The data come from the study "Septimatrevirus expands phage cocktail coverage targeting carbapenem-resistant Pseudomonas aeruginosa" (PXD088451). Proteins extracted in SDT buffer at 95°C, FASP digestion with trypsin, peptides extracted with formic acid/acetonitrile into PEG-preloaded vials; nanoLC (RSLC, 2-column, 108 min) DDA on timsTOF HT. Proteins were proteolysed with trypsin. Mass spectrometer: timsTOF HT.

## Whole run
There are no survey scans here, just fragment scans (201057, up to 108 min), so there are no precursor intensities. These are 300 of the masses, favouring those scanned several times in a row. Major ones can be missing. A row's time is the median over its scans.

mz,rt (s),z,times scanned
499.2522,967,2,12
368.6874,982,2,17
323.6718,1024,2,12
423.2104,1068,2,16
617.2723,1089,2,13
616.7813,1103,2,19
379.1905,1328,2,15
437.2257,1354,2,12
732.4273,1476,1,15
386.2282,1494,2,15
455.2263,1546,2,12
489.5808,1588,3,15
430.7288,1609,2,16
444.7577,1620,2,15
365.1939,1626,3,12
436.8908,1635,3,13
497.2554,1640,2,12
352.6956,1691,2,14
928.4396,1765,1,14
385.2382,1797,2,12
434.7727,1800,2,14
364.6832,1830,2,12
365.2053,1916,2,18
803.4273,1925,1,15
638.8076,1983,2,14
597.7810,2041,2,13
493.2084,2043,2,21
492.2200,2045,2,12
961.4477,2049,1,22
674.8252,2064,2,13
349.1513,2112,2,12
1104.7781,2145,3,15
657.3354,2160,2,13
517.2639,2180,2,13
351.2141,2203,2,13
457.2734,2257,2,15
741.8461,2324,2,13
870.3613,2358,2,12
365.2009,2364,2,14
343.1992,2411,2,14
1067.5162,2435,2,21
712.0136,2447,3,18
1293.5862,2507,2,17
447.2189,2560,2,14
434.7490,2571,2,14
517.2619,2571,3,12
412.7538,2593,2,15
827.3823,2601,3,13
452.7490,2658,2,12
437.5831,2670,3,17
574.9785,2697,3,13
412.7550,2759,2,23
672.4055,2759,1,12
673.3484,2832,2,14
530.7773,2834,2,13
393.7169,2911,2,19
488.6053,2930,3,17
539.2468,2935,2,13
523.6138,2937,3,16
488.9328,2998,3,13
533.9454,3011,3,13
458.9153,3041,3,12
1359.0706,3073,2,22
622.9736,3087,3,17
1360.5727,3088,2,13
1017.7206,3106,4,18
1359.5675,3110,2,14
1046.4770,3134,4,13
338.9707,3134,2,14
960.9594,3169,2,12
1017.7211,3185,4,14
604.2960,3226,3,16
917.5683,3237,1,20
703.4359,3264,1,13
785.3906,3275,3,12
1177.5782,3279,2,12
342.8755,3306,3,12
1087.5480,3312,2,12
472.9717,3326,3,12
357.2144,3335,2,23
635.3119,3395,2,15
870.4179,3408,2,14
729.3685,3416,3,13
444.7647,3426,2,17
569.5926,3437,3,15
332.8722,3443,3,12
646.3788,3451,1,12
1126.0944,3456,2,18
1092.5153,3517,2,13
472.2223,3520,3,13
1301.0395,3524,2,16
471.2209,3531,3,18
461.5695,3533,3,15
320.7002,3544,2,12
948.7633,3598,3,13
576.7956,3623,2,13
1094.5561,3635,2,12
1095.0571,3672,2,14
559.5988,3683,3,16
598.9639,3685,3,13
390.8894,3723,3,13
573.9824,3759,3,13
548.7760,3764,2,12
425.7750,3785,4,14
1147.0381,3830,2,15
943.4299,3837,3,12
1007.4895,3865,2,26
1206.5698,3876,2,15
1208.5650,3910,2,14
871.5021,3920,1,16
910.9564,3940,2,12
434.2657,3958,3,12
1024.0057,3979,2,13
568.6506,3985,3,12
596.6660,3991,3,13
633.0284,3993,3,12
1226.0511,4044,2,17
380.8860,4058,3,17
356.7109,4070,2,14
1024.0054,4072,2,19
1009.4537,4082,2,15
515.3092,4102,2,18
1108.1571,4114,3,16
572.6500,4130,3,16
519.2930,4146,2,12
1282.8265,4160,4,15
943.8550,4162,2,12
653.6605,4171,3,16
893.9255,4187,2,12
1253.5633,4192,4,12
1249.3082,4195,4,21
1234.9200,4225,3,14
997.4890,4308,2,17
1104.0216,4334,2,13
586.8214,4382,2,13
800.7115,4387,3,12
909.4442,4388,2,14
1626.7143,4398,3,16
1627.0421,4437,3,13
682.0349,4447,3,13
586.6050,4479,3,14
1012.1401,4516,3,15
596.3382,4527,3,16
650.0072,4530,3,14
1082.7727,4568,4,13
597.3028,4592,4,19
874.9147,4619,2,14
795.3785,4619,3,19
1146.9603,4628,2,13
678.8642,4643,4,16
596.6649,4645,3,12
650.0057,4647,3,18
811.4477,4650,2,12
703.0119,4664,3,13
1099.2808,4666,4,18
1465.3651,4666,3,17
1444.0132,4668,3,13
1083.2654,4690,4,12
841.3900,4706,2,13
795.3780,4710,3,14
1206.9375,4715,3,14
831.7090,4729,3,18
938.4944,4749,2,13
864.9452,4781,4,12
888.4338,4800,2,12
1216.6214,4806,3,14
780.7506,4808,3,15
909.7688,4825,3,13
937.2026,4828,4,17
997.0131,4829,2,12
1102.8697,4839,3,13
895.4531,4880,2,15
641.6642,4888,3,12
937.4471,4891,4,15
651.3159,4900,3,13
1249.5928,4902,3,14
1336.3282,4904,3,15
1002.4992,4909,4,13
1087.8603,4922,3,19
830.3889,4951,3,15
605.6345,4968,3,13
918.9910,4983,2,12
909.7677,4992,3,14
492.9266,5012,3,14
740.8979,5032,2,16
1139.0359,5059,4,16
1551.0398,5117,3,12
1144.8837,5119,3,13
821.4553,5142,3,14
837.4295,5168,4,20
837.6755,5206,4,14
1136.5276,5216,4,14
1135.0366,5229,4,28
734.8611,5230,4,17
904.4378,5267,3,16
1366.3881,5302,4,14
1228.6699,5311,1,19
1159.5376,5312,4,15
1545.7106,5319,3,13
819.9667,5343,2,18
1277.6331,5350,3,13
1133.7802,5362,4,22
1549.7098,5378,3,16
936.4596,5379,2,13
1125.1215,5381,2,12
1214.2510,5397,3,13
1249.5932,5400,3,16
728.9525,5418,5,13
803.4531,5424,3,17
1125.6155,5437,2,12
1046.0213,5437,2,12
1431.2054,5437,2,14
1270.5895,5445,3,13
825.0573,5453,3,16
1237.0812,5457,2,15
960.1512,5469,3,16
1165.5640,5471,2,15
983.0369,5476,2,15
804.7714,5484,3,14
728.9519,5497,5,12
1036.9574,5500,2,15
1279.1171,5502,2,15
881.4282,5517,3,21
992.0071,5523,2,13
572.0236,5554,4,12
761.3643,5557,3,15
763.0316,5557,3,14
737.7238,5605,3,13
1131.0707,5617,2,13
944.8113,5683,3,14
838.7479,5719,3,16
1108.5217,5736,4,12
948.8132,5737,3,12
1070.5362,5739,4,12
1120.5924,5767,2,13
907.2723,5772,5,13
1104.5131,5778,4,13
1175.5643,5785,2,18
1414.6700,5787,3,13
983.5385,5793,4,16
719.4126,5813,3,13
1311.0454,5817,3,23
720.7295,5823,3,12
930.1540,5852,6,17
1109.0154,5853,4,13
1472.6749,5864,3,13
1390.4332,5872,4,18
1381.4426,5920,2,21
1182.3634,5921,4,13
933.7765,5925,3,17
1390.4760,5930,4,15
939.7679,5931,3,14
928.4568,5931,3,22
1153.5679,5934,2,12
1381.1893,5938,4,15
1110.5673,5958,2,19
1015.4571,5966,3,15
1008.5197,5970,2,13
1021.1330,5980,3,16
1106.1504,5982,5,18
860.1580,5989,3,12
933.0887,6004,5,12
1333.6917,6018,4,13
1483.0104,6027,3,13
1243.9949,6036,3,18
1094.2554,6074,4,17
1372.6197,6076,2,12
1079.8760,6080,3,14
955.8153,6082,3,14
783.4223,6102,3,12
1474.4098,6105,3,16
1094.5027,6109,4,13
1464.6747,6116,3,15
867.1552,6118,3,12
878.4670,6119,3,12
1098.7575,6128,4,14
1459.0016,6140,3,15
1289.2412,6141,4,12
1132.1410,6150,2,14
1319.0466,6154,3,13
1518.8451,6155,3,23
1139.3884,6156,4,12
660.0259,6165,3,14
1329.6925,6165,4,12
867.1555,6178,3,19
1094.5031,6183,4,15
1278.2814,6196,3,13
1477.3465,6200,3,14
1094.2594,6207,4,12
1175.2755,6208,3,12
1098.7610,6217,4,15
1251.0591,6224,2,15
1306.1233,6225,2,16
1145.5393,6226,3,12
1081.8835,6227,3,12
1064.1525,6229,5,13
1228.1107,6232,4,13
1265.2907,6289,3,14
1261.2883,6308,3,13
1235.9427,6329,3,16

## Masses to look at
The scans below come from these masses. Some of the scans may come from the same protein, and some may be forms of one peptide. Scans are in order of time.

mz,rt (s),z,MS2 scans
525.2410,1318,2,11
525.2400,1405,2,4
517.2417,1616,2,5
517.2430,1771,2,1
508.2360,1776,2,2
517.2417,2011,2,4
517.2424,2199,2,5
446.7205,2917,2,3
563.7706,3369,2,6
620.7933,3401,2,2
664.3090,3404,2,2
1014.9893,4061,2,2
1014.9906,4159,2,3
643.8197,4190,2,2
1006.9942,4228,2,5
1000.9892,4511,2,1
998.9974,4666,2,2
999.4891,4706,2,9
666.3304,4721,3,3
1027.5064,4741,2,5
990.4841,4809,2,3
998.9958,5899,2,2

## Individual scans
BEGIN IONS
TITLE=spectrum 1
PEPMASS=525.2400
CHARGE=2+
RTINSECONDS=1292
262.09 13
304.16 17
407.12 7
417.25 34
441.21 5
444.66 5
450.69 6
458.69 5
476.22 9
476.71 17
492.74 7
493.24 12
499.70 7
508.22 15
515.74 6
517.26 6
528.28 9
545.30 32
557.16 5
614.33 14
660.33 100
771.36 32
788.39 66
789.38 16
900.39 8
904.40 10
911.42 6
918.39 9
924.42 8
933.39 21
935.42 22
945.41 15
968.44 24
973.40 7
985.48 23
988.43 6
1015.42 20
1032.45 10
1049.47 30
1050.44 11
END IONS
Assignments: 304.16 (y2); 417.25 (y3); 545.30 (y4); 660.33 (y5); 788.39 (y6); 935.42 (y7); 262.09 (b2); 528.28 (y4-NH3); 771.36 (y6-NH3); 918.39 (y7-NH3); 1049.47 (precursor)
First choice: NM(ox)QN(deam)QLER
Assignment confidence: 98%
Alternatives: none

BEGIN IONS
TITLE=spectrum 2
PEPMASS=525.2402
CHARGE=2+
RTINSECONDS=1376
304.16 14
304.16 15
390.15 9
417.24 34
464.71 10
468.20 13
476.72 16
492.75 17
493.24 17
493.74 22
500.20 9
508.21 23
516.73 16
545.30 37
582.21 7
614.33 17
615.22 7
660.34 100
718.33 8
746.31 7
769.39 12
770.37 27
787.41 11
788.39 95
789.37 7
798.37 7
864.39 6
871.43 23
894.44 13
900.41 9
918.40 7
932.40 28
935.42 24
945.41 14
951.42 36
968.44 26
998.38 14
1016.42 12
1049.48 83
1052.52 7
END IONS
The same precursor as scan 1. Recurring here: that scan's y2, y3, y4, y5, y6 and y7.
Assignments: 304.16 (y2); 417.24 (y3); 545.30 (y4); 660.34 (y5); 788.39 (y6); 935.42 (y7); 390.15 (b3); 746.31 (b6); 770.37 (y6-H2O); 871.43 (y7-CH4SO); 918.40 (y7-NH3); 615.22 (b5-H2O); 516.73 (precursor-NH3^2)
First choice: NM(ox)QN(deam)QLER
Assignment confidence: 98%
Alternatives: none

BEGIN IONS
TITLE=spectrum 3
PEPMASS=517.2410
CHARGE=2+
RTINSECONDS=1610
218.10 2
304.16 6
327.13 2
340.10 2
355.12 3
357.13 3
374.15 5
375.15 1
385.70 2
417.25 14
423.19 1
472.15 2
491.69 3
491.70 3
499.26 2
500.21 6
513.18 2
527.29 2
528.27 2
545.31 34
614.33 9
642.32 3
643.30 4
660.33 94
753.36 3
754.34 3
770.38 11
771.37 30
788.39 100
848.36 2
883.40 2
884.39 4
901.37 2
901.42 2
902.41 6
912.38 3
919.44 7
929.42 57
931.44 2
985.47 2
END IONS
Relative to scan 1, this peptide measures about 16.00 Da lighter. The peaks in common include scan 1's y2, y3, y4, y5 and y6. Moved by the same mass: scan 1's y7 to 919.44.
Assignments: 304.16 (y2); 417.25 (y3); 545.31 (y4); 660.33 (y5); 788.39 (y6); 919.44 (y7); 374.15 (b3); 527.29 (y4-H2O); 528.27 (y4-NH3); 642.32 (y5-H2O); 643.30 (y5-NH3); 770.38 (y6-H2O); 771.37 (y6-NH3); 385.70 (y6-H2O^2); 901.42 (y7-H2O); 902.41 (y7-NH3); 357.13 (b3-NH3); 472.15 (b4-NH3); 218.10 (a2)
First choice: NMQN(deam)QLER
Assignment confidence: 99%
Alternatives: none

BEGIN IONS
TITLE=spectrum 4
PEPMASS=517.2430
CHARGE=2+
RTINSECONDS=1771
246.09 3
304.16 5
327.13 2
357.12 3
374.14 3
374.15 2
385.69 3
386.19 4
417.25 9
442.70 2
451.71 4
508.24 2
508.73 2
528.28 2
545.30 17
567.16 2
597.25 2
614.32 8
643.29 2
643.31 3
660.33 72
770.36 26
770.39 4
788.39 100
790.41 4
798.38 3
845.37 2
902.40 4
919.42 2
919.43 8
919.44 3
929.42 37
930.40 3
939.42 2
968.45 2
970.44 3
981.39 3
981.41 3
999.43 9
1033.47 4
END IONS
Same precursor as scan 3, but 3 min later. The peaks in common include that scan's b3, y2, y3, y4, y5, y6 and y7.
Assignments: 304.16 (y2); 417.25 (y3); 545.30 (y4); 660.33 (y5); 788.39 (y6); 919.43 (y7); 246.09 (b2); 374.15 (b3); 528.28 (y4-NH3); 643.31 (y5-NH3); 770.39 (y6-H2O); 385.69 (y6-H2O^2); 386.19 (y6-NH3^2); 902.40 (y7-NH3); 451.71 (y7-NH3^2); 357.12 (b3-NH3); 508.24 (precursor-H2O^2); 508.73 (precursor-NH3^2); 1033.47 (precursor)
First choice: NMQN(deam)QLER
Assignment confidence: 99%
Alternatives: none

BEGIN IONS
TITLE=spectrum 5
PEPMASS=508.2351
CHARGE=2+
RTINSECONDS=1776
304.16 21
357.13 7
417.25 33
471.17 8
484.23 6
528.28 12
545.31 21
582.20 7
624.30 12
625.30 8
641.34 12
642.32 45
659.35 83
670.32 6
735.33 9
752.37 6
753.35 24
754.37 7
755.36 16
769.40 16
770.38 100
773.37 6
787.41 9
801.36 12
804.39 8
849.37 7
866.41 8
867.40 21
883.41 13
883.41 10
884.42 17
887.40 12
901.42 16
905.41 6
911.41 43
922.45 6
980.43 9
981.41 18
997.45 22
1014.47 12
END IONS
Against scan 3, this peptide measures about 18.01 Da lighter. Recurring here: that scan's y2, y3 and y4. Shifted by that mass: scan 3's y5 to 642.32, y6 to 770.38, y7 to 901.42.
Assignments: 304.16 (y2); 417.25 (y3); 545.31 (y4); 642.32 (y5); 770.38 (y6); 901.42 (y7); 471.17 (b4); 528.28 (y4-NH3); 625.30 (y5-NH3); 752.37 (y6-H2O); 753.35 (y6-NH3); 883.41 (y7-H2O); 357.13 (b3-NH3); 582.20 (b5-NH3)
First choice: NMQN(-nh3)QLER
Assignment confidence: 55%
Alternatives: NMQ(-nh3)NQLER (15%)
Same sequence; the site is what is uncertain.

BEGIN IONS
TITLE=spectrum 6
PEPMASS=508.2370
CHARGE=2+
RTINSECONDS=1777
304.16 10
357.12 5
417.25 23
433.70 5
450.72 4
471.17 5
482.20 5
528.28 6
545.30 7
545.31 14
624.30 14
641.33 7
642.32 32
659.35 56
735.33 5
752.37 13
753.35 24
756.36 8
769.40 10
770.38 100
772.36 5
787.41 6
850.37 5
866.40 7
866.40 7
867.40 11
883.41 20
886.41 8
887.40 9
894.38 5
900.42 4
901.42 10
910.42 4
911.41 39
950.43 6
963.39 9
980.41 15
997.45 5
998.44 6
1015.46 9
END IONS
Against scan 3, the neutral mass is about 18.01 Da lighter. Shared peaks include scan 3's y2, y3 and y4. Moved by the same mass: that scan's y6 to 770.38, y7 to 901.42.
Assignments: 304.16 (y2); 417.25 (y3); 545.31 (y4); 659.35 (y5); 770.38 (y6); 901.42 (y7); 357.12 (b3); 471.17 (b4); 528.28 (y4-NH3); 641.33 (y5-H2O); 642.32 (y5-NH3); 752.37 (y6-H2O); 753.35 (y6-NH3); 883.41 (y7-H2O); 1015.46 (precursor)
First choice: NMQ(-nh3)NQLER
Assignment confidence: 70%
Alternatives: none

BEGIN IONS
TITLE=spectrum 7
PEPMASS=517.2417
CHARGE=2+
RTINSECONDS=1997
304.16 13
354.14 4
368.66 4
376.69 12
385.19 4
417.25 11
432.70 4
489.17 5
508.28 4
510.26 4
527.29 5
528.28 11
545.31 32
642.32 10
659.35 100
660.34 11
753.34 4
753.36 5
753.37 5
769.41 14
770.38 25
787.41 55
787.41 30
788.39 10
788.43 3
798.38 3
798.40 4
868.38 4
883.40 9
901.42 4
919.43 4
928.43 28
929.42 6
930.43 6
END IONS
The same precursor as scan 3, but 6 min later. A modification may sit on another residue here, which would move the fragments between the two sites. Recurring here: scan 3's y2, y3 and y4.
Assignments: 304.16 (y2); 417.25 (y3); 545.31 (y4); 659.35 (y5); 787.41 (y6); 527.29 (y4-H2O); 528.28 (y4-NH3); 642.32 (y5-NH3); 769.41 (y6-H2O); 770.38 (y6-NH3); 901.42 (y7-NH3)
First choice: N(deam)MQNQLER
Assignment confidence: 95%
Alternatives: none

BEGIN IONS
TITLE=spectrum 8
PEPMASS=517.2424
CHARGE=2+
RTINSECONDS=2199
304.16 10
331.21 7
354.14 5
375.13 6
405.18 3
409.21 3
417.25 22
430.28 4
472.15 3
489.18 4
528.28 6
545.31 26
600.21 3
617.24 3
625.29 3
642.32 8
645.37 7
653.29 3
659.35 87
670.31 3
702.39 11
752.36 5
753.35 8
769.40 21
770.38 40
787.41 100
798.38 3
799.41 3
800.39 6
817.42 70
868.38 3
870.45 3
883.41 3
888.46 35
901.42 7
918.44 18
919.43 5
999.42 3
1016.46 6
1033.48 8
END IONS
Same precursor as scan 4, but 7 min later. A modification may sit on another residue here, which would move the fragments between the two sites. Recurring here: scan 4's y2, y3 and y4.
Assignments: 304.16 (y2); 417.25 (y3); 545.31 (y4); 659.35 (y5); 787.41 (y6); 918.44 (y7); 375.13 (b3); 489.18 (b4); 617.24 (b5); 528.28 (y4-NH3); 642.32 (y5-NH3); 769.40 (y6-H2O); 770.38 (y6-NH3); 901.42 (y7-NH3); 472.15 (b4-NH3); 600.21 (b5-NH3); 1033.48 (precursor)
First choice: N(deam)MQNQLER
Assignment confidence: 99%
Alternatives: none

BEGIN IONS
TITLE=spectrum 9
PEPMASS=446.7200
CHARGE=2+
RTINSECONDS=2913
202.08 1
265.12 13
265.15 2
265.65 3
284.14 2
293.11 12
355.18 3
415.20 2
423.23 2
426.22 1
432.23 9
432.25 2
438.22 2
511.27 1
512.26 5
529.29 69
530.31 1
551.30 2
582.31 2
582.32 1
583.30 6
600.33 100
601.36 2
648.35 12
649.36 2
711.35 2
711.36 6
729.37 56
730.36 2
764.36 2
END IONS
Assignments: 432.23 (y3); 529.29 (y4); 265.15 (y4^2); 600.33 (y5); 729.37 (y6); 293.11 (b2); 511.27 (y4-H2O); 512.26 (y4-NH3); 583.30 (y5-NH3); 711.36 (y6-H2O); 265.12 (a2); 284.14 (int PW); 355.18 (int APW); 426.22 (int APWA)
First choice: YEAPWAR
Assignment confidence: 99%
Alternatives: none

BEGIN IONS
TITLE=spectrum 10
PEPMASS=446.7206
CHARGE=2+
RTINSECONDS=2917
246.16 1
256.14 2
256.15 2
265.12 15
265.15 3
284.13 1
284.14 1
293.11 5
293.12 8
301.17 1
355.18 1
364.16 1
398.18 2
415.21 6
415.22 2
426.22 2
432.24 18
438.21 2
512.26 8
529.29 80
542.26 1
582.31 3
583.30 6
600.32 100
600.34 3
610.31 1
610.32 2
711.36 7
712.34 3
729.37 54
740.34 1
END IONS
The same precursor as scan 9 and at about the same time. Shared peaks include that scan's b2, y3, y4, y4^2, y5 and y6.
Assignments: 246.16 (y2); 432.24 (y3); 529.29 (y4); 265.15 (y4^2); 600.32 (y5); 729.37 (y6); 293.11 (b2); 364.16 (b3); 415.21 (y3-NH3); 512.26 (y4-NH3); 583.30 (y5-NH3); 711.36 (y6-H2O); 712.34 (y6-NH3); 265.12 (a2); 438.21 (precursor-NH3^2); 355.18 (int APW); 426.22 (int APWA)
First choice: YEAPWAR
Assignment confidence: 99%
Alternatives: none

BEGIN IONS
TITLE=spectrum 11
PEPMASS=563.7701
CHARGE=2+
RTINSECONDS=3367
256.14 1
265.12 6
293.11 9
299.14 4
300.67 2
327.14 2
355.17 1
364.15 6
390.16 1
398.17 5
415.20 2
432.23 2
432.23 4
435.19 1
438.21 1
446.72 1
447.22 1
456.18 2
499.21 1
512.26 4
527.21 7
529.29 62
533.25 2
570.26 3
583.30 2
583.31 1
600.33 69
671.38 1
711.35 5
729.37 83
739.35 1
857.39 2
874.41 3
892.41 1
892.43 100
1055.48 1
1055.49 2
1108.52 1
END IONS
Compared with scan 10, this peptide measures about 234.10 Da heavier. Shared peaks include that scan's y3, y4, y5 and y6. Shifted by that mass: that scan's b2 to 527.21 (b4 here).
Assignments: 432.23 (y3); 529.29 (y4); 600.33 (y5); 300.67 (y5^2); 729.37 (y6); 892.43 (y7); 446.72 (y7^2); 1055.49 (y8); 398.17 (b3); 527.21 (b4); 415.20 (y3-NH3); 512.26 (y4-NH3); 583.30 (y5-NH3); 711.35 (y6-H2O); 874.41 (y7-H2O); 438.21 (y7-NH3^2); 265.12 (int YE-CO); 293.11 (int YE); 299.14 (int YY-CO); 327.14 (int YY); 355.17 (int APW); 364.15 (int YEA); 456.18 (int YYE); 447.22 (y7^2 iso1)
First choice: AYYEAPWAR
Assignment confidence: 99%
Alternatives: none

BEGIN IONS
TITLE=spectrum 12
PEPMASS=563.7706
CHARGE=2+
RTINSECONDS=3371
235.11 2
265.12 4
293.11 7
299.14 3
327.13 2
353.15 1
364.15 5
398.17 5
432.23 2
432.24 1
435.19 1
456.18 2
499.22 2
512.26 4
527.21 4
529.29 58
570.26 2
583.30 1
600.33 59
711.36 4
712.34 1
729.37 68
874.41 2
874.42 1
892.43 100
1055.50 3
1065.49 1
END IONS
Same precursor as scan 11 and at about the same time. The peaks in common include that scan's b3, b4, y3, y4, y5, y6, y7 and y8.
Assignments: 432.23 (y3); 529.29 (y4); 600.33 (y5); 729.37 (y6); 892.43 (y7); 1055.50 (y8); 235.11 (b2); 398.17 (b3); 527.21 (b4); 512.26 (y4-NH3); 583.30 (y5-NH3); 711.36 (y6-H2O); 712.34 (y6-NH3); 874.42 (y7-H2O); 499.22 (a4); 265.12 (int YE-CO); 293.11 (int YE); 299.14 (int YY-CO); 327.13 (int YY); 364.15 (int YEA); 456.18 (int YYE)
First choice: AYYEAPWAR
Assignment confidence: 99%
Alternatives: none

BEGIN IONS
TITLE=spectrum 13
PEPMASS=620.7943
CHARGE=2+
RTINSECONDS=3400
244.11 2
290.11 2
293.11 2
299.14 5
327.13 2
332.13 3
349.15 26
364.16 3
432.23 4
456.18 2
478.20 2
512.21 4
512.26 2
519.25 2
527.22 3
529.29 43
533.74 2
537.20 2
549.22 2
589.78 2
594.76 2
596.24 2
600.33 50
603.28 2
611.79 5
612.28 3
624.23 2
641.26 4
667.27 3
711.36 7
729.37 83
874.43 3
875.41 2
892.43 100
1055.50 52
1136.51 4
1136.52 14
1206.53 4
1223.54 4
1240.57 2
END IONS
Relative to scan 12, the neutral mass is about 114.05 Da heavier. Recurring here: that scan's y3, y4, y5, y6, y7 and y8. Moved by the same mass: that scan's b2 to 349.15 (b3 here), b3 to 512.21 (b4 here), b4 to 641.26 (b5 here).
Assignments: 432.23 (y3); 529.29 (y4); 600.33 (y5); 729.37 (y6); 892.43 (y7); 1055.50 (y8); 349.15 (b3); 512.21 (b4); 641.26 (b5); 512.26 (y4-NH3); 711.36 (y6-H2O); 874.43 (y7-H2O); 875.41 (y7-NH3); 519.25 (y8-H2O^2); 332.13 (b3-NH3); 624.23 (b5-NH3); 611.79 (precursor-H2O^2); 612.28 (precursor-NH3^2); 1240.57 (precursor); 293.11 (int YE); 299.14 (int YY-CO); 327.13 (int YY); 456.18 (int YYE)
First choice: NAYYEAPWAR
Assignment confidence: 99%
Alternatives: none

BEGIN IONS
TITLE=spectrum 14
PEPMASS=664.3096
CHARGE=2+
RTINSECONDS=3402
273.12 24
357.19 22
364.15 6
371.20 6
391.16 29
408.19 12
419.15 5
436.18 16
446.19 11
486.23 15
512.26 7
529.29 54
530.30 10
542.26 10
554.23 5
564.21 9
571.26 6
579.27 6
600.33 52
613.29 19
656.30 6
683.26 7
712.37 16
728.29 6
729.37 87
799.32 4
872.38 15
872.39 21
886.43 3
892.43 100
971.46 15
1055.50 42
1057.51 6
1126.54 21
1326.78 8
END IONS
Against scan 13, this peptide measures about 87.03 Da heavier. The peaks in common include that scan's y4, y5, y6, y7 and y8. Shifted by that mass: scan 13's b3 to 436.18 (b4 here), b5 to 728.29 (b6 here).
Assignments: 529.29 (y4); 600.33 (y5); 729.37 (y6); 892.43 (y7); 1055.50 (y8); 1126.54 (y9); 273.12 (b3); 436.18 (b4); 728.29 (b6); 799.32 (b7); 512.26 (y4-NH3); 419.15 (b4-NH3); 408.19 (a4)
First choice: SNAYYEAPWAR
Assignment confidence: 99%
Alternatives: none

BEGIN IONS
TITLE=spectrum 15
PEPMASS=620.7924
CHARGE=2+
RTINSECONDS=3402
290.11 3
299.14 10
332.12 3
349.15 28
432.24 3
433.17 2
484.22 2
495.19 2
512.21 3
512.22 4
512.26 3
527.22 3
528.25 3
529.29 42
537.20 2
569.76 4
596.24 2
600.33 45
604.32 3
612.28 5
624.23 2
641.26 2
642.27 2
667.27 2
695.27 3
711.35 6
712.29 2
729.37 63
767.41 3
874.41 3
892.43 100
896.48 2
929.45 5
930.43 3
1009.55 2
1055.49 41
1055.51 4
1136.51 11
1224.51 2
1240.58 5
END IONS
The same precursor as scan 13 and at about the same time. The peaks in common include scan 13's b4, b5, y3, y4, y5, y6, y7 and y8.
Assignments: 432.24 (y3); 529.29 (y4); 600.33 (y5); 729.37 (y6); 892.43 (y7); 1055.49 (y8); 528.25 (y8^2); 349.15 (b3); 512.21 (b4); 641.26 (b5); 712.29 (b6); 512.26 (y4-NH3); 711.35 (y6-H2O); 874.41 (y7-H2O); 332.12 (b3-NH3); 495.19 (b4-NH3); 624.23 (b5-NH3); 695.27 (b6-NH3); 484.22 (a4); 612.28 (precursor-NH3^2)
First choice: NAYYEAPWAR
Assignment confidence: 99%
Alternatives: none

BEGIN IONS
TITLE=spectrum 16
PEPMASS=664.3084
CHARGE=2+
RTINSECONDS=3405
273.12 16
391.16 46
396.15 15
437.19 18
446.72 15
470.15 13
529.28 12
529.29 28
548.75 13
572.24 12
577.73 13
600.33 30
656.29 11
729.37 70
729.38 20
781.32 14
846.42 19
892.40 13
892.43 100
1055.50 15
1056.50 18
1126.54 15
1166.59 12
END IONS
The same precursor as scan 14 and at about the same time. Shared peaks include that scan's b3, y4, y5, y6, y7, y8 and y9.
Assignments: 529.29 (y4); 600.33 (y5); 729.37 (y6); 892.43 (y7); 446.72 (y7^2); 1055.50 (y8); 1126.54 (y9); 273.12 (b3); 781.32 (b7-H2O); 1056.50 (y8 iso1)
First choice: SNAYYEAPWAR
Assignment confidence: 99%
Alternatives: none

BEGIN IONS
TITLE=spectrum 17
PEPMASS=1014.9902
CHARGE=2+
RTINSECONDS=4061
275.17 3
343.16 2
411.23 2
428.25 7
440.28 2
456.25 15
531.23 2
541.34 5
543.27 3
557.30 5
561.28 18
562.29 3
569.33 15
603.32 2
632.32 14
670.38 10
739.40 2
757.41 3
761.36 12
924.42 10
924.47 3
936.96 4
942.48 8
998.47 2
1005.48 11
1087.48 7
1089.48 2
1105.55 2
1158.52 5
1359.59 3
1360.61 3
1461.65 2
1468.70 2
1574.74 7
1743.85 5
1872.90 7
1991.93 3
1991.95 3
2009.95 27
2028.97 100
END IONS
Assignments: 561.28 (y4); 632.32 (y5); 761.36 (y6); 924.42 (y7); 1087.48 (y8); 1158.52 (y9); 1359.59 (y11); 1743.85 (y15); 1872.90 (y16); 936.96 (y16^2); 343.16 (b4); 456.25 (b5); 569.33 (b6); 670.38 (b7); 757.41 (b8); 942.48 (b10); 1105.55 (b11); 1468.70 (b14); 543.27 (y4-H2O); 739.40 (b8-H2O); 924.47 (b10-H2O); 428.25 (a5); 541.34 (a6); 2028.97 (precursor); 1360.61 (y11 iso1)
First choice: GVEGIITSNAYYEAPW(diox)AR
Assignment confidence: 85%
Alternatives: none

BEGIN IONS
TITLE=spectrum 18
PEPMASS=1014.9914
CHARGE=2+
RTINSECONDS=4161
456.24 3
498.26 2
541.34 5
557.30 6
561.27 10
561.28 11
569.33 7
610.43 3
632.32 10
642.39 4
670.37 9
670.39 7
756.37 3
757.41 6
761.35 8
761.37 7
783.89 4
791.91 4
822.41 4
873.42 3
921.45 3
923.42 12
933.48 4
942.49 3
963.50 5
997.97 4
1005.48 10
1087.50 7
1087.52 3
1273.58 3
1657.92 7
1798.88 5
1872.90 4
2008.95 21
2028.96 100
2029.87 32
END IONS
The same precursor as scan 17, but 2 min later. The peaks in common include scan 17's b7, b8, b10, y4, y5, y6, y8 and y16.
Assignments: 561.27 (y4); 632.32 (y5); 761.35 (y6); 1087.50 (y8); 1872.90 (y16); 456.24 (b5); 569.33 (b6); 670.37 (b7); 757.41 (b8); 942.49 (b10); 2028.96 (precursor)
First choice: GVEGIITSNAYYEAPW(diox)AR
Assignment confidence: 85%
Alternatives: none

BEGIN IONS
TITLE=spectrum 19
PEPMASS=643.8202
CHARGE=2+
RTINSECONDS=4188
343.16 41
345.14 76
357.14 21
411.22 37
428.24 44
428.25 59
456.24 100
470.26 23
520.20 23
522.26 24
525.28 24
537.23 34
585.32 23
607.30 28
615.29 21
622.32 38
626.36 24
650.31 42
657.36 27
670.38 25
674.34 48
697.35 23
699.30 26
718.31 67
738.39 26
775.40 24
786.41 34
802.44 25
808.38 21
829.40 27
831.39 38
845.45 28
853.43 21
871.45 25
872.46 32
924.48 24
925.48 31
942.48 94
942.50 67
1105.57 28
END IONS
Relative to scan 17, the neutral mass is about 742.34 Da lighter. Shared peaks include scan 17's b4, b5, b7, b10 and b11. Moved by the same mass: scan 17's y8 to 345.14 (y2 here).
Assignments: 345.14 (y2); 718.31 (y6); 831.39 (y7); 343.16 (b4); 456.24 (b5); 670.38 (b7); 871.45 (b9); 942.48 (b10); 1105.57 (b11); 853.43 (b9-H2O); 924.48 (b10-H2O); 925.48 (b10-NH3); 428.25 (a5)
First choice: GVEGIITSNAYY
Assignment confidence: 99%
Alternatives: none

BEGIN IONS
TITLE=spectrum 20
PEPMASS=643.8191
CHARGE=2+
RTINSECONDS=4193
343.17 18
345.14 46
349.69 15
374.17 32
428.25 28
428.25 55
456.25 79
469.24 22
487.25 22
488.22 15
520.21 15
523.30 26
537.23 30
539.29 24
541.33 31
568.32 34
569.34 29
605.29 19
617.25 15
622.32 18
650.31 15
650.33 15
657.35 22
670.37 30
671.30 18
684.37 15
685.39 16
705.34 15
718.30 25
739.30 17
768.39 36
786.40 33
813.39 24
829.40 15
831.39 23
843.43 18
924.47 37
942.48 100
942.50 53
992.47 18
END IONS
Same precursor as scan 19 and at about the same time. Recurring here: scan 19's b4, b5, b7, b10, y2, y6 and y7.
Assignments: 345.14 (y2); 617.25 (y5); 718.30 (y6); 831.39 (y7); 343.17 (b4); 456.25 (b5); 569.34 (b6); 670.37 (b7); 942.48 (b10); 813.39 (y7-H2O); 924.47 (b10-H2O); 428.25 (a5); 374.17 (int TSNA)
First choice: GVEGIITSNAYY
Assignment confidence: 75%
Alternatives: none

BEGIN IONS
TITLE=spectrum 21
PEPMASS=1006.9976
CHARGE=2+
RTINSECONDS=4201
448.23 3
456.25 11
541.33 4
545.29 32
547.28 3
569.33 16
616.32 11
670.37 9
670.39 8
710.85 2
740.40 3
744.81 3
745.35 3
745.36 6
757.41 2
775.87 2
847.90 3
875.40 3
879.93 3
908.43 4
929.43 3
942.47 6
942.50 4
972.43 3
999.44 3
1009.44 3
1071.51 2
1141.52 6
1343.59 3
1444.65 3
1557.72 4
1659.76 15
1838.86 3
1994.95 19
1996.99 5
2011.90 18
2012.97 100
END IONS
Compared with scan 17, the neutral mass is about 15.99 Da lighter. The peaks in common include scan 17's b5, b6, b7, b8 and b10. Shifted by that mass: scan 17's y4 to 545.29, y5 to 616.32, y6 to 745.36, y7 to 908.43, y8 to 1071.51.
Assignments: 448.23 (y3); 545.29 (y4); 616.32 (y5); 745.36 (y6); 908.43 (y7); 1071.51 (y8); 1343.59 (y11); 1444.65 (y12); 1557.72 (y13); 456.25 (b5); 569.33 (b6); 670.37 (b7); 757.41 (b8); 942.50 (b10); 1838.86 (b17); 2012.97 (precursor)
First choice: GVEGIITSNAYYEAPW(ox)AR
Assignment confidence: 70%
Alternatives: none

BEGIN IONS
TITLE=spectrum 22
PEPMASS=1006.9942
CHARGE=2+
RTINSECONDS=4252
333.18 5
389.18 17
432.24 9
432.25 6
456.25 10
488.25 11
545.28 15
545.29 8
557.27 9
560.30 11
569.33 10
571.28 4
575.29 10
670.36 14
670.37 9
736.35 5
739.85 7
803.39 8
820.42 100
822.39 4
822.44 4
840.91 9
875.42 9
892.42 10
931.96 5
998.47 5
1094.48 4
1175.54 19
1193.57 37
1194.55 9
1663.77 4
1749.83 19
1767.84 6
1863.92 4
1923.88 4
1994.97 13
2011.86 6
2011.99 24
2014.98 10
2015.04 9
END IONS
Assignments: 545.28 (y4); 456.25 (b5); 569.33 (b6); 670.37 (b7); 1767.84 (b16); 1749.83 (b16-H2O); 998.47 (precursor-NH3^2)
First choice: GVEGIITSNAYYEAPW(ox)AR
Assignment confidence: 30%
Alternatives: GVEGIITSNAYYEAP(ox)WAR (10%)
Same sequence; the site is what is uncertain.

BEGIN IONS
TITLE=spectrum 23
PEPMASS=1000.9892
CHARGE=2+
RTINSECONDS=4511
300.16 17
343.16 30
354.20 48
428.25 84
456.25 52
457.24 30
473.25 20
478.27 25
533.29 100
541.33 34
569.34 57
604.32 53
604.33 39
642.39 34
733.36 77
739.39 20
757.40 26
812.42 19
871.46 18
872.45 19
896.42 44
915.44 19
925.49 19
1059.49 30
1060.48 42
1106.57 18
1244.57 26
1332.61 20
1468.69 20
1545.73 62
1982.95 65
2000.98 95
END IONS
Compared with scan 17, this peptide measures about 28.00 Da lighter. Recurring here: scan 17's b4, b5, b6, b8 and b14. Shifted by that mass: scan 17's y5 to 604.32, y6 to 733.36, y7 to 896.42, y8 to 1059.49.
Assignments: 533.29 (y4); 604.32 (y5); 733.36 (y6); 896.42 (y7); 1059.49 (y8); 1244.57 (y10); 1545.73 (y13); 343.16 (b4); 456.25 (b5); 569.34 (b6); 757.40 (b8); 871.46 (b9); 1468.69 (b14); 739.39 (b8-H2O); 428.25 (a5); 541.33 (a6); 2000.98 (precursor)
First choice: GVEGIITSNAYYEAPW(kyn)AR
Assignment confidence: 85%
Alternatives: none

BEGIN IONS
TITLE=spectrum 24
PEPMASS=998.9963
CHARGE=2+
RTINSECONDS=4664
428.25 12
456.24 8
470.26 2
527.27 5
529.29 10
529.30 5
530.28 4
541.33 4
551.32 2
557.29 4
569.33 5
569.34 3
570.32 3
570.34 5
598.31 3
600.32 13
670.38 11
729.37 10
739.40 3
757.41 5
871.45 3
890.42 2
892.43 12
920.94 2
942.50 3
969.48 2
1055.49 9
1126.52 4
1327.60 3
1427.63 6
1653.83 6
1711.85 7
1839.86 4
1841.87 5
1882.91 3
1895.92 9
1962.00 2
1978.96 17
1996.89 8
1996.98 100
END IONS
Against scan 23, the neutral mass is about 3.99 Da lighter. The peaks in common include that scan's b5, b6, b8 and b9. Moved by the same mass: that scan's y4 to 529.29, y5 to 600.32, y6 to 729.37, y7 to 892.43, y8 to 1055.49.
Assignments: 529.29 (y4); 600.32 (y5); 729.37 (y6); 892.43 (y7); 1055.49 (y8); 1126.52 (y9); 1327.60 (y11); 1711.85 (y15); 920.94 (y16^2); 456.24 (b5); 569.33 (b6); 670.38 (b7); 757.41 (b8); 871.45 (b9); 942.50 (b10); 551.32 (b6-H2O); 739.40 (b8-H2O); 428.25 (a5); 541.33 (a6); 1996.98 (precursor)
First choice: GVEGIITSNAYYEAPWAR
Assignment confidence: 99%
Alternatives: none

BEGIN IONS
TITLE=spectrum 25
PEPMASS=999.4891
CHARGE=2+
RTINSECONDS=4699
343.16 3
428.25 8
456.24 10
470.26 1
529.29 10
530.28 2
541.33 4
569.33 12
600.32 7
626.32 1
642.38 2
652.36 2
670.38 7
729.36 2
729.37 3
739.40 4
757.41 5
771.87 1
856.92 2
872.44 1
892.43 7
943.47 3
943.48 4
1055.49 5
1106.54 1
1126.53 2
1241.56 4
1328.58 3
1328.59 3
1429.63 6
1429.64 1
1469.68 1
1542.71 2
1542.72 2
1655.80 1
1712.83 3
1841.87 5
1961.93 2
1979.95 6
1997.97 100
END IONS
Against scan 24, this peptide measures about 0.99 Da heavier. The peaks in common include that scan's b7, b8, y4, y5, y6, y7, y8 and y9. Moved by the same mass: scan 24's b9 to 872.44, b10 to 943.47, y11 to 1328.59, y15 to 1712.83.
Assignments: 529.29 (y4); 600.32 (y5); 729.36 (y6); 892.43 (y7); 1055.49 (y8); 1126.53 (y9); 1241.56 (y10); 1328.59 (y11); 1429.64 (y12); 1542.72 (y13); 771.87 (y13^2); 1655.80 (y14); 1712.83 (y15); 856.92 (y15^2); 1841.87 (y16); 343.16 (b4); 456.24 (b5); 569.33 (b6); 670.38 (b7); 757.41 (b8); 872.44 (b9); 943.47 (b10); 1106.54 (b11); 1469.68 (b14); 652.36 (b7-H2O); 739.40 (b8-H2O); 428.25 (a5); 541.33 (a6); 642.38 (a7); 1997.97 (precursor)
First choice: GVEGIITSN(deam)AYYEAPWAR
Assignment confidence: 99%
Alternatives: none

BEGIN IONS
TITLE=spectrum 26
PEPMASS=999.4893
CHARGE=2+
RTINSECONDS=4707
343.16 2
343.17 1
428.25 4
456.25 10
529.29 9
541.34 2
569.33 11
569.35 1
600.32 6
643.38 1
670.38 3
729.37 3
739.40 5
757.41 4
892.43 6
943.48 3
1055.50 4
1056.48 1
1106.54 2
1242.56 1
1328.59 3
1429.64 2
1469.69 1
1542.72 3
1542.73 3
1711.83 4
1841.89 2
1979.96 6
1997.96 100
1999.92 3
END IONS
Same precursor as scan 25 and at about the same time. Shared peaks include that scan's y5, y6, y7, y8, y11, y12, y13 and y16.
Assignments: 529.29 (y4); 600.32 (y5); 729.37 (y6); 892.43 (y7); 1055.50 (y8); 1328.59 (y11); 1429.64 (y12); 1542.73 (y13); 1841.89 (y16); 343.16 (b4); 456.25 (b5); 569.33 (b6); 670.38 (b7); 757.41 (b8); 943.48 (b10); 1106.54 (b11); 1469.69 (b14); 739.40 (b8-H2O); 428.25 (a5); 1997.96 (precursor)
First choice: GVEGIITSN(deam)AYYEAPWAR
Assignment confidence: 95%
Alternatives: none

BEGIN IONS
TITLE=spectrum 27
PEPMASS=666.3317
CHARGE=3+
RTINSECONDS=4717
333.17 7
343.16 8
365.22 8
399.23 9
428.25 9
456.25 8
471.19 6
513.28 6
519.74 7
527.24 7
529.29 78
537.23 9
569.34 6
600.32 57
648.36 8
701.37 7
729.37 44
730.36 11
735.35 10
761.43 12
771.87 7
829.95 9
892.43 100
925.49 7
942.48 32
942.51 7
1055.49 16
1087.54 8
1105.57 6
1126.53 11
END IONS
The same neutral mass as scan 24, in a different charge state. Shared peaks include that scan's b5, b10, y4, y5, y6, y7, y8 and y9.
Assignments: 529.29 (y4); 600.32 (y5); 729.37 (y6); 892.43 (y7); 1055.49 (y8); 1126.53 (y9); 343.16 (b4); 456.25 (b5); 942.48 (b10); 1105.57 (b11); 519.74 (y8-NH3^2); 1087.54 (b11-H2O); 428.25 (a5)
First choice: GVEGIITSNAYYEAPWAR
Assignment confidence: 90%
Alternatives: none

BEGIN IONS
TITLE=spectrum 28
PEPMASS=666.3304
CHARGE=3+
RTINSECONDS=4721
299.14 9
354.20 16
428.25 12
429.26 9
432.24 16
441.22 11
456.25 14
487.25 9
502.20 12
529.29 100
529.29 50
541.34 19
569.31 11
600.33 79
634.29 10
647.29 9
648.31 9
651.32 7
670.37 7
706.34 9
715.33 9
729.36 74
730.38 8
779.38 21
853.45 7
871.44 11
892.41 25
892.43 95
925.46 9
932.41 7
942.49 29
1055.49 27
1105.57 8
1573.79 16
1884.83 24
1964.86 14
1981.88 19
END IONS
The same precursor as scan 27 and at about the same time. The peaks in common include that scan's b5, b10, b11, y4, y5, y6, y7 and y8.
Assignments: 432.24 (y3); 529.29 (y4); 600.33 (y5); 729.36 (y6); 892.43 (y7); 1055.49 (y8); 456.25 (b5); 670.37 (b7); 871.44 (b9); 942.49 (b10); 1105.57 (b11); 853.45 (b9-H2O); 925.46 (b10-NH3); 428.25 (a5)
First choice: GVEGIITSNAYYEAPWAR
Assignment confidence: 99%
Alternatives: none

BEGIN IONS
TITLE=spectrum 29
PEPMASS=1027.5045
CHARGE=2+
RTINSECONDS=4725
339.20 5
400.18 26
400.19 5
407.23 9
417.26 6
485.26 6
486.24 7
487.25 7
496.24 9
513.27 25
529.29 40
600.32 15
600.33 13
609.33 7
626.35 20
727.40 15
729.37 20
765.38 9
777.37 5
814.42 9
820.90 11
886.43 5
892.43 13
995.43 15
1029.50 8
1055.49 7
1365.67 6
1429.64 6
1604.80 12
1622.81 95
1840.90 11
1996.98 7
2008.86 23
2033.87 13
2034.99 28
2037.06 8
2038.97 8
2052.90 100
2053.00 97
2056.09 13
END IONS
Relative to scan 24, the neutral mass is about 57.02 Da heavier. The peaks in common include that scan's y4, y5, y6, y7 and y8. Shifted by that mass: that scan's b5 to 513.27, b6 to 626.35, b7 to 727.40, b8 to 814.42.
Assignments: 529.29 (y4); 600.33 (y5); 729.37 (y6); 892.43 (y7); 1055.49 (y8); 1840.90 (y16); 400.18 (b4); 513.27 (b5); 626.35 (b6); 727.40 (b7); 814.42 (b8)
First choice: (cam)-GVEGIITSNAYYEAPWAR
Assignment confidence: 70%
Alternatives: none

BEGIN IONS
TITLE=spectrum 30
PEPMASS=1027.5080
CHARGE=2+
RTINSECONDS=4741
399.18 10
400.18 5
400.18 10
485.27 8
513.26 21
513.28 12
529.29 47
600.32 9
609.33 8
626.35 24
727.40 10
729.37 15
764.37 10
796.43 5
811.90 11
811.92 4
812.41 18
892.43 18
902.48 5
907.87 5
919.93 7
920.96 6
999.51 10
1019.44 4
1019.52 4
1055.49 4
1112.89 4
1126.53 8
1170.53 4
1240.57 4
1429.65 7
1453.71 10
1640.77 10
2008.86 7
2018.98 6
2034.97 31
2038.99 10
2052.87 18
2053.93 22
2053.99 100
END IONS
Compared with scan 24, the neutral mass is about 57.02 Da heavier. Recurring here: scan 24's y4, y5, y6, y7, y8 and y9. Shifted by that mass: scan 24's b5 to 513.26, b6 to 626.35, b7 to 727.40, b10 to 999.51.
Assignments: 529.29 (y4); 600.32 (y5); 729.37 (y6); 892.43 (y7); 1055.49 (y8); 1126.53 (y9); 1240.57 (y10); 400.18 (b4); 513.26 (b5); 626.35 (b6); 727.40 (b7); 999.51 (b10); 796.43 (b8-H2O); 485.27 (a5); 2053.99 (precursor)
First choice: (cam)-GVEGIITSNAYYEAPWAR
Assignment confidence: 70%
Alternatives: none

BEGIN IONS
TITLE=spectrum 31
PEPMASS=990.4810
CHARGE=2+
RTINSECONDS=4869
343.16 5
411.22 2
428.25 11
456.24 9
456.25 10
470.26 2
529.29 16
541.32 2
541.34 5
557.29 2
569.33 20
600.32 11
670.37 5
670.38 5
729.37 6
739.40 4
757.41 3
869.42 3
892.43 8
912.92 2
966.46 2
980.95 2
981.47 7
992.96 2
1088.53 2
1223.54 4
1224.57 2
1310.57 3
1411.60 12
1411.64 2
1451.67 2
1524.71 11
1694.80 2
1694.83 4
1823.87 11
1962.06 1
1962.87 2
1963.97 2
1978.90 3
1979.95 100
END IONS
Relative to scan 28, this peptide measures about 17.02 Da lighter. Recurring here: that scan's b5, b7, y4, y5, y6 and y7. Moved by the same mass: that scan's b11 to 1088.53.
Assignments: 529.29 (y4); 600.32 (y5); 729.37 (y6); 892.43 (y7); 1223.54 (y10); 1310.57 (y11); 1411.64 (y12); 1524.71 (y13); 1694.83 (y15); 1823.87 (y16); 343.16 (b4); 456.24 (b5); 569.33 (b6); 670.38 (b7); 757.41 (b8); 1088.53 (b11); 1451.67 (b14); 739.40 (b8-H2O); 428.25 (a5); 541.34 (a6); 981.47 (precursor-H2O^2); 1979.95 (precursor)
First choice: GVEGIITSN(-nh3)AYYEAPWAR
Assignment confidence: 70%
Alternatives: none

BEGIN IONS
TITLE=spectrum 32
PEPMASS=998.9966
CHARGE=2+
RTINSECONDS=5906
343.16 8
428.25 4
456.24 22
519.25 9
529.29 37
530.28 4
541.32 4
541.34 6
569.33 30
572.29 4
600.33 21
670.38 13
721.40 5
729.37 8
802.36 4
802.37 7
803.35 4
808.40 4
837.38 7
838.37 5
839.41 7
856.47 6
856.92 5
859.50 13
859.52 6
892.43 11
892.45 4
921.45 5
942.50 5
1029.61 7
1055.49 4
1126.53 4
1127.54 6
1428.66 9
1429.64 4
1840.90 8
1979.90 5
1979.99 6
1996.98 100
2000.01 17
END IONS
The same precursor as scan 24, but 21 min later. The peaks in common include that scan's b7, b10, y4, y5, y6, y7, y8 and y9.
Assignments: 529.29 (y4); 600.33 (y5); 729.37 (y6); 892.43 (y7); 1055.49 (y8); 1126.53 (y9); 1428.66 (y12); 1840.90 (y16); 343.16 (b4); 456.24 (b5); 569.33 (b6); 670.38 (b7); 942.50 (b10); 428.25 (a5); 541.34 (a6); 1996.98 (precursor)
First choice: GVEGIITSNAYYEAPWAR
Assignment confidence: 99%
Alternatives: none

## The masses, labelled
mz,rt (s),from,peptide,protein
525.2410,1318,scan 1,NM(ox)QN(deam)QLER,Virion protein (A0A6M4B745)
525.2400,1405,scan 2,NM(ox)QN(deam)QLER,Virion protein (A0A6M4B745)
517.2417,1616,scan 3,NMQN(deam)QLER,Virion protein (A0A6M4B745)
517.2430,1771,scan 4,NMQN(deam)QLER,Virion protein (A0A6M4B745)
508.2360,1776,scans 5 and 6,NMQ(-nh3)NQLER (uncertain),"Virion protein (A0A6M4B745), if the peptide is right"
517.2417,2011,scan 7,N(deam)MQNQLER,Virion protein (A0A6M4B745)
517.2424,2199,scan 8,N(deam)MQNQLER,Virion protein (A0A6M4B745)
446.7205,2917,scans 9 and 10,YEAPWAR,Virion protein (A0A6M4B745)
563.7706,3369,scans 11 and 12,AYYEAPWAR,Virion protein (A0A6M4B745)
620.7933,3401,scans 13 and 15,NAYYEAPWAR,Virion protein (A0A6M4B745)
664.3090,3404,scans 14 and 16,SNAYYEAPWAR,Virion protein (A0A6M4B745)
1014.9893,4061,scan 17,GVEGIITSNAYYEAPW(diox)AR,Virion protein (A0A6M4B745)
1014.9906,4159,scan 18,GVEGIITSNAYYEAPW(diox)AR,Virion protein (A0A6M4B745)
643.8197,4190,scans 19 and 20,GVEGIITSNAYY,Virion protein (A0A6M4B745)
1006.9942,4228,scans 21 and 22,GVEGIITSNAYYEAPW(ox)AR (uncertain),"Virion protein (A0A6M4B745), if the peptide is right"
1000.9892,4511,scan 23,GVEGIITSNAYYEAPW(kyn)AR,Virion protein (A0A6M4B745)
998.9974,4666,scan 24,GVEGIITSNAYYEAPWAR,Virion protein (A0A6M4B745)
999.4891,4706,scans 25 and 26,GVEGIITSN(deam)AYYEAPWAR,Virion protein (A0A6M4B745)
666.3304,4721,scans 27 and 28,GVEGIITSNAYYEAPWAR,Virion protein (A0A6M4B745)
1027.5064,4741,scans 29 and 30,(cam)-GVEGIITSNAYYEAPWAR (uncertain),"Virion protein (A0A6M4B745), if the peptide is right"
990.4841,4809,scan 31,GVEGIITSN(-nh3)AYYEAPWAR (uncertain),"Virion protein (A0A6M4B745), if the peptide is right"
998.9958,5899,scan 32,GVEGIITSNAYYEAPWAR,Virion protein (A0A6M4B745)

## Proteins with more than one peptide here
- Scans 1, 2, 3, 4, 7, 8, 9, 10, 11, 12, 13, 14, 15, 16, 17, 18, 19, 23, 24, 25, 26, 27, 28 and 32: 7 peptides of Virion protein (A0A6M4B745, Pseudomonas phage Epa15). These scans cover residues 90-107 and 116-123 of its 477 residues. Scans 5, 6, 20, 21, 22, 29, 30 and 31 may belong here too.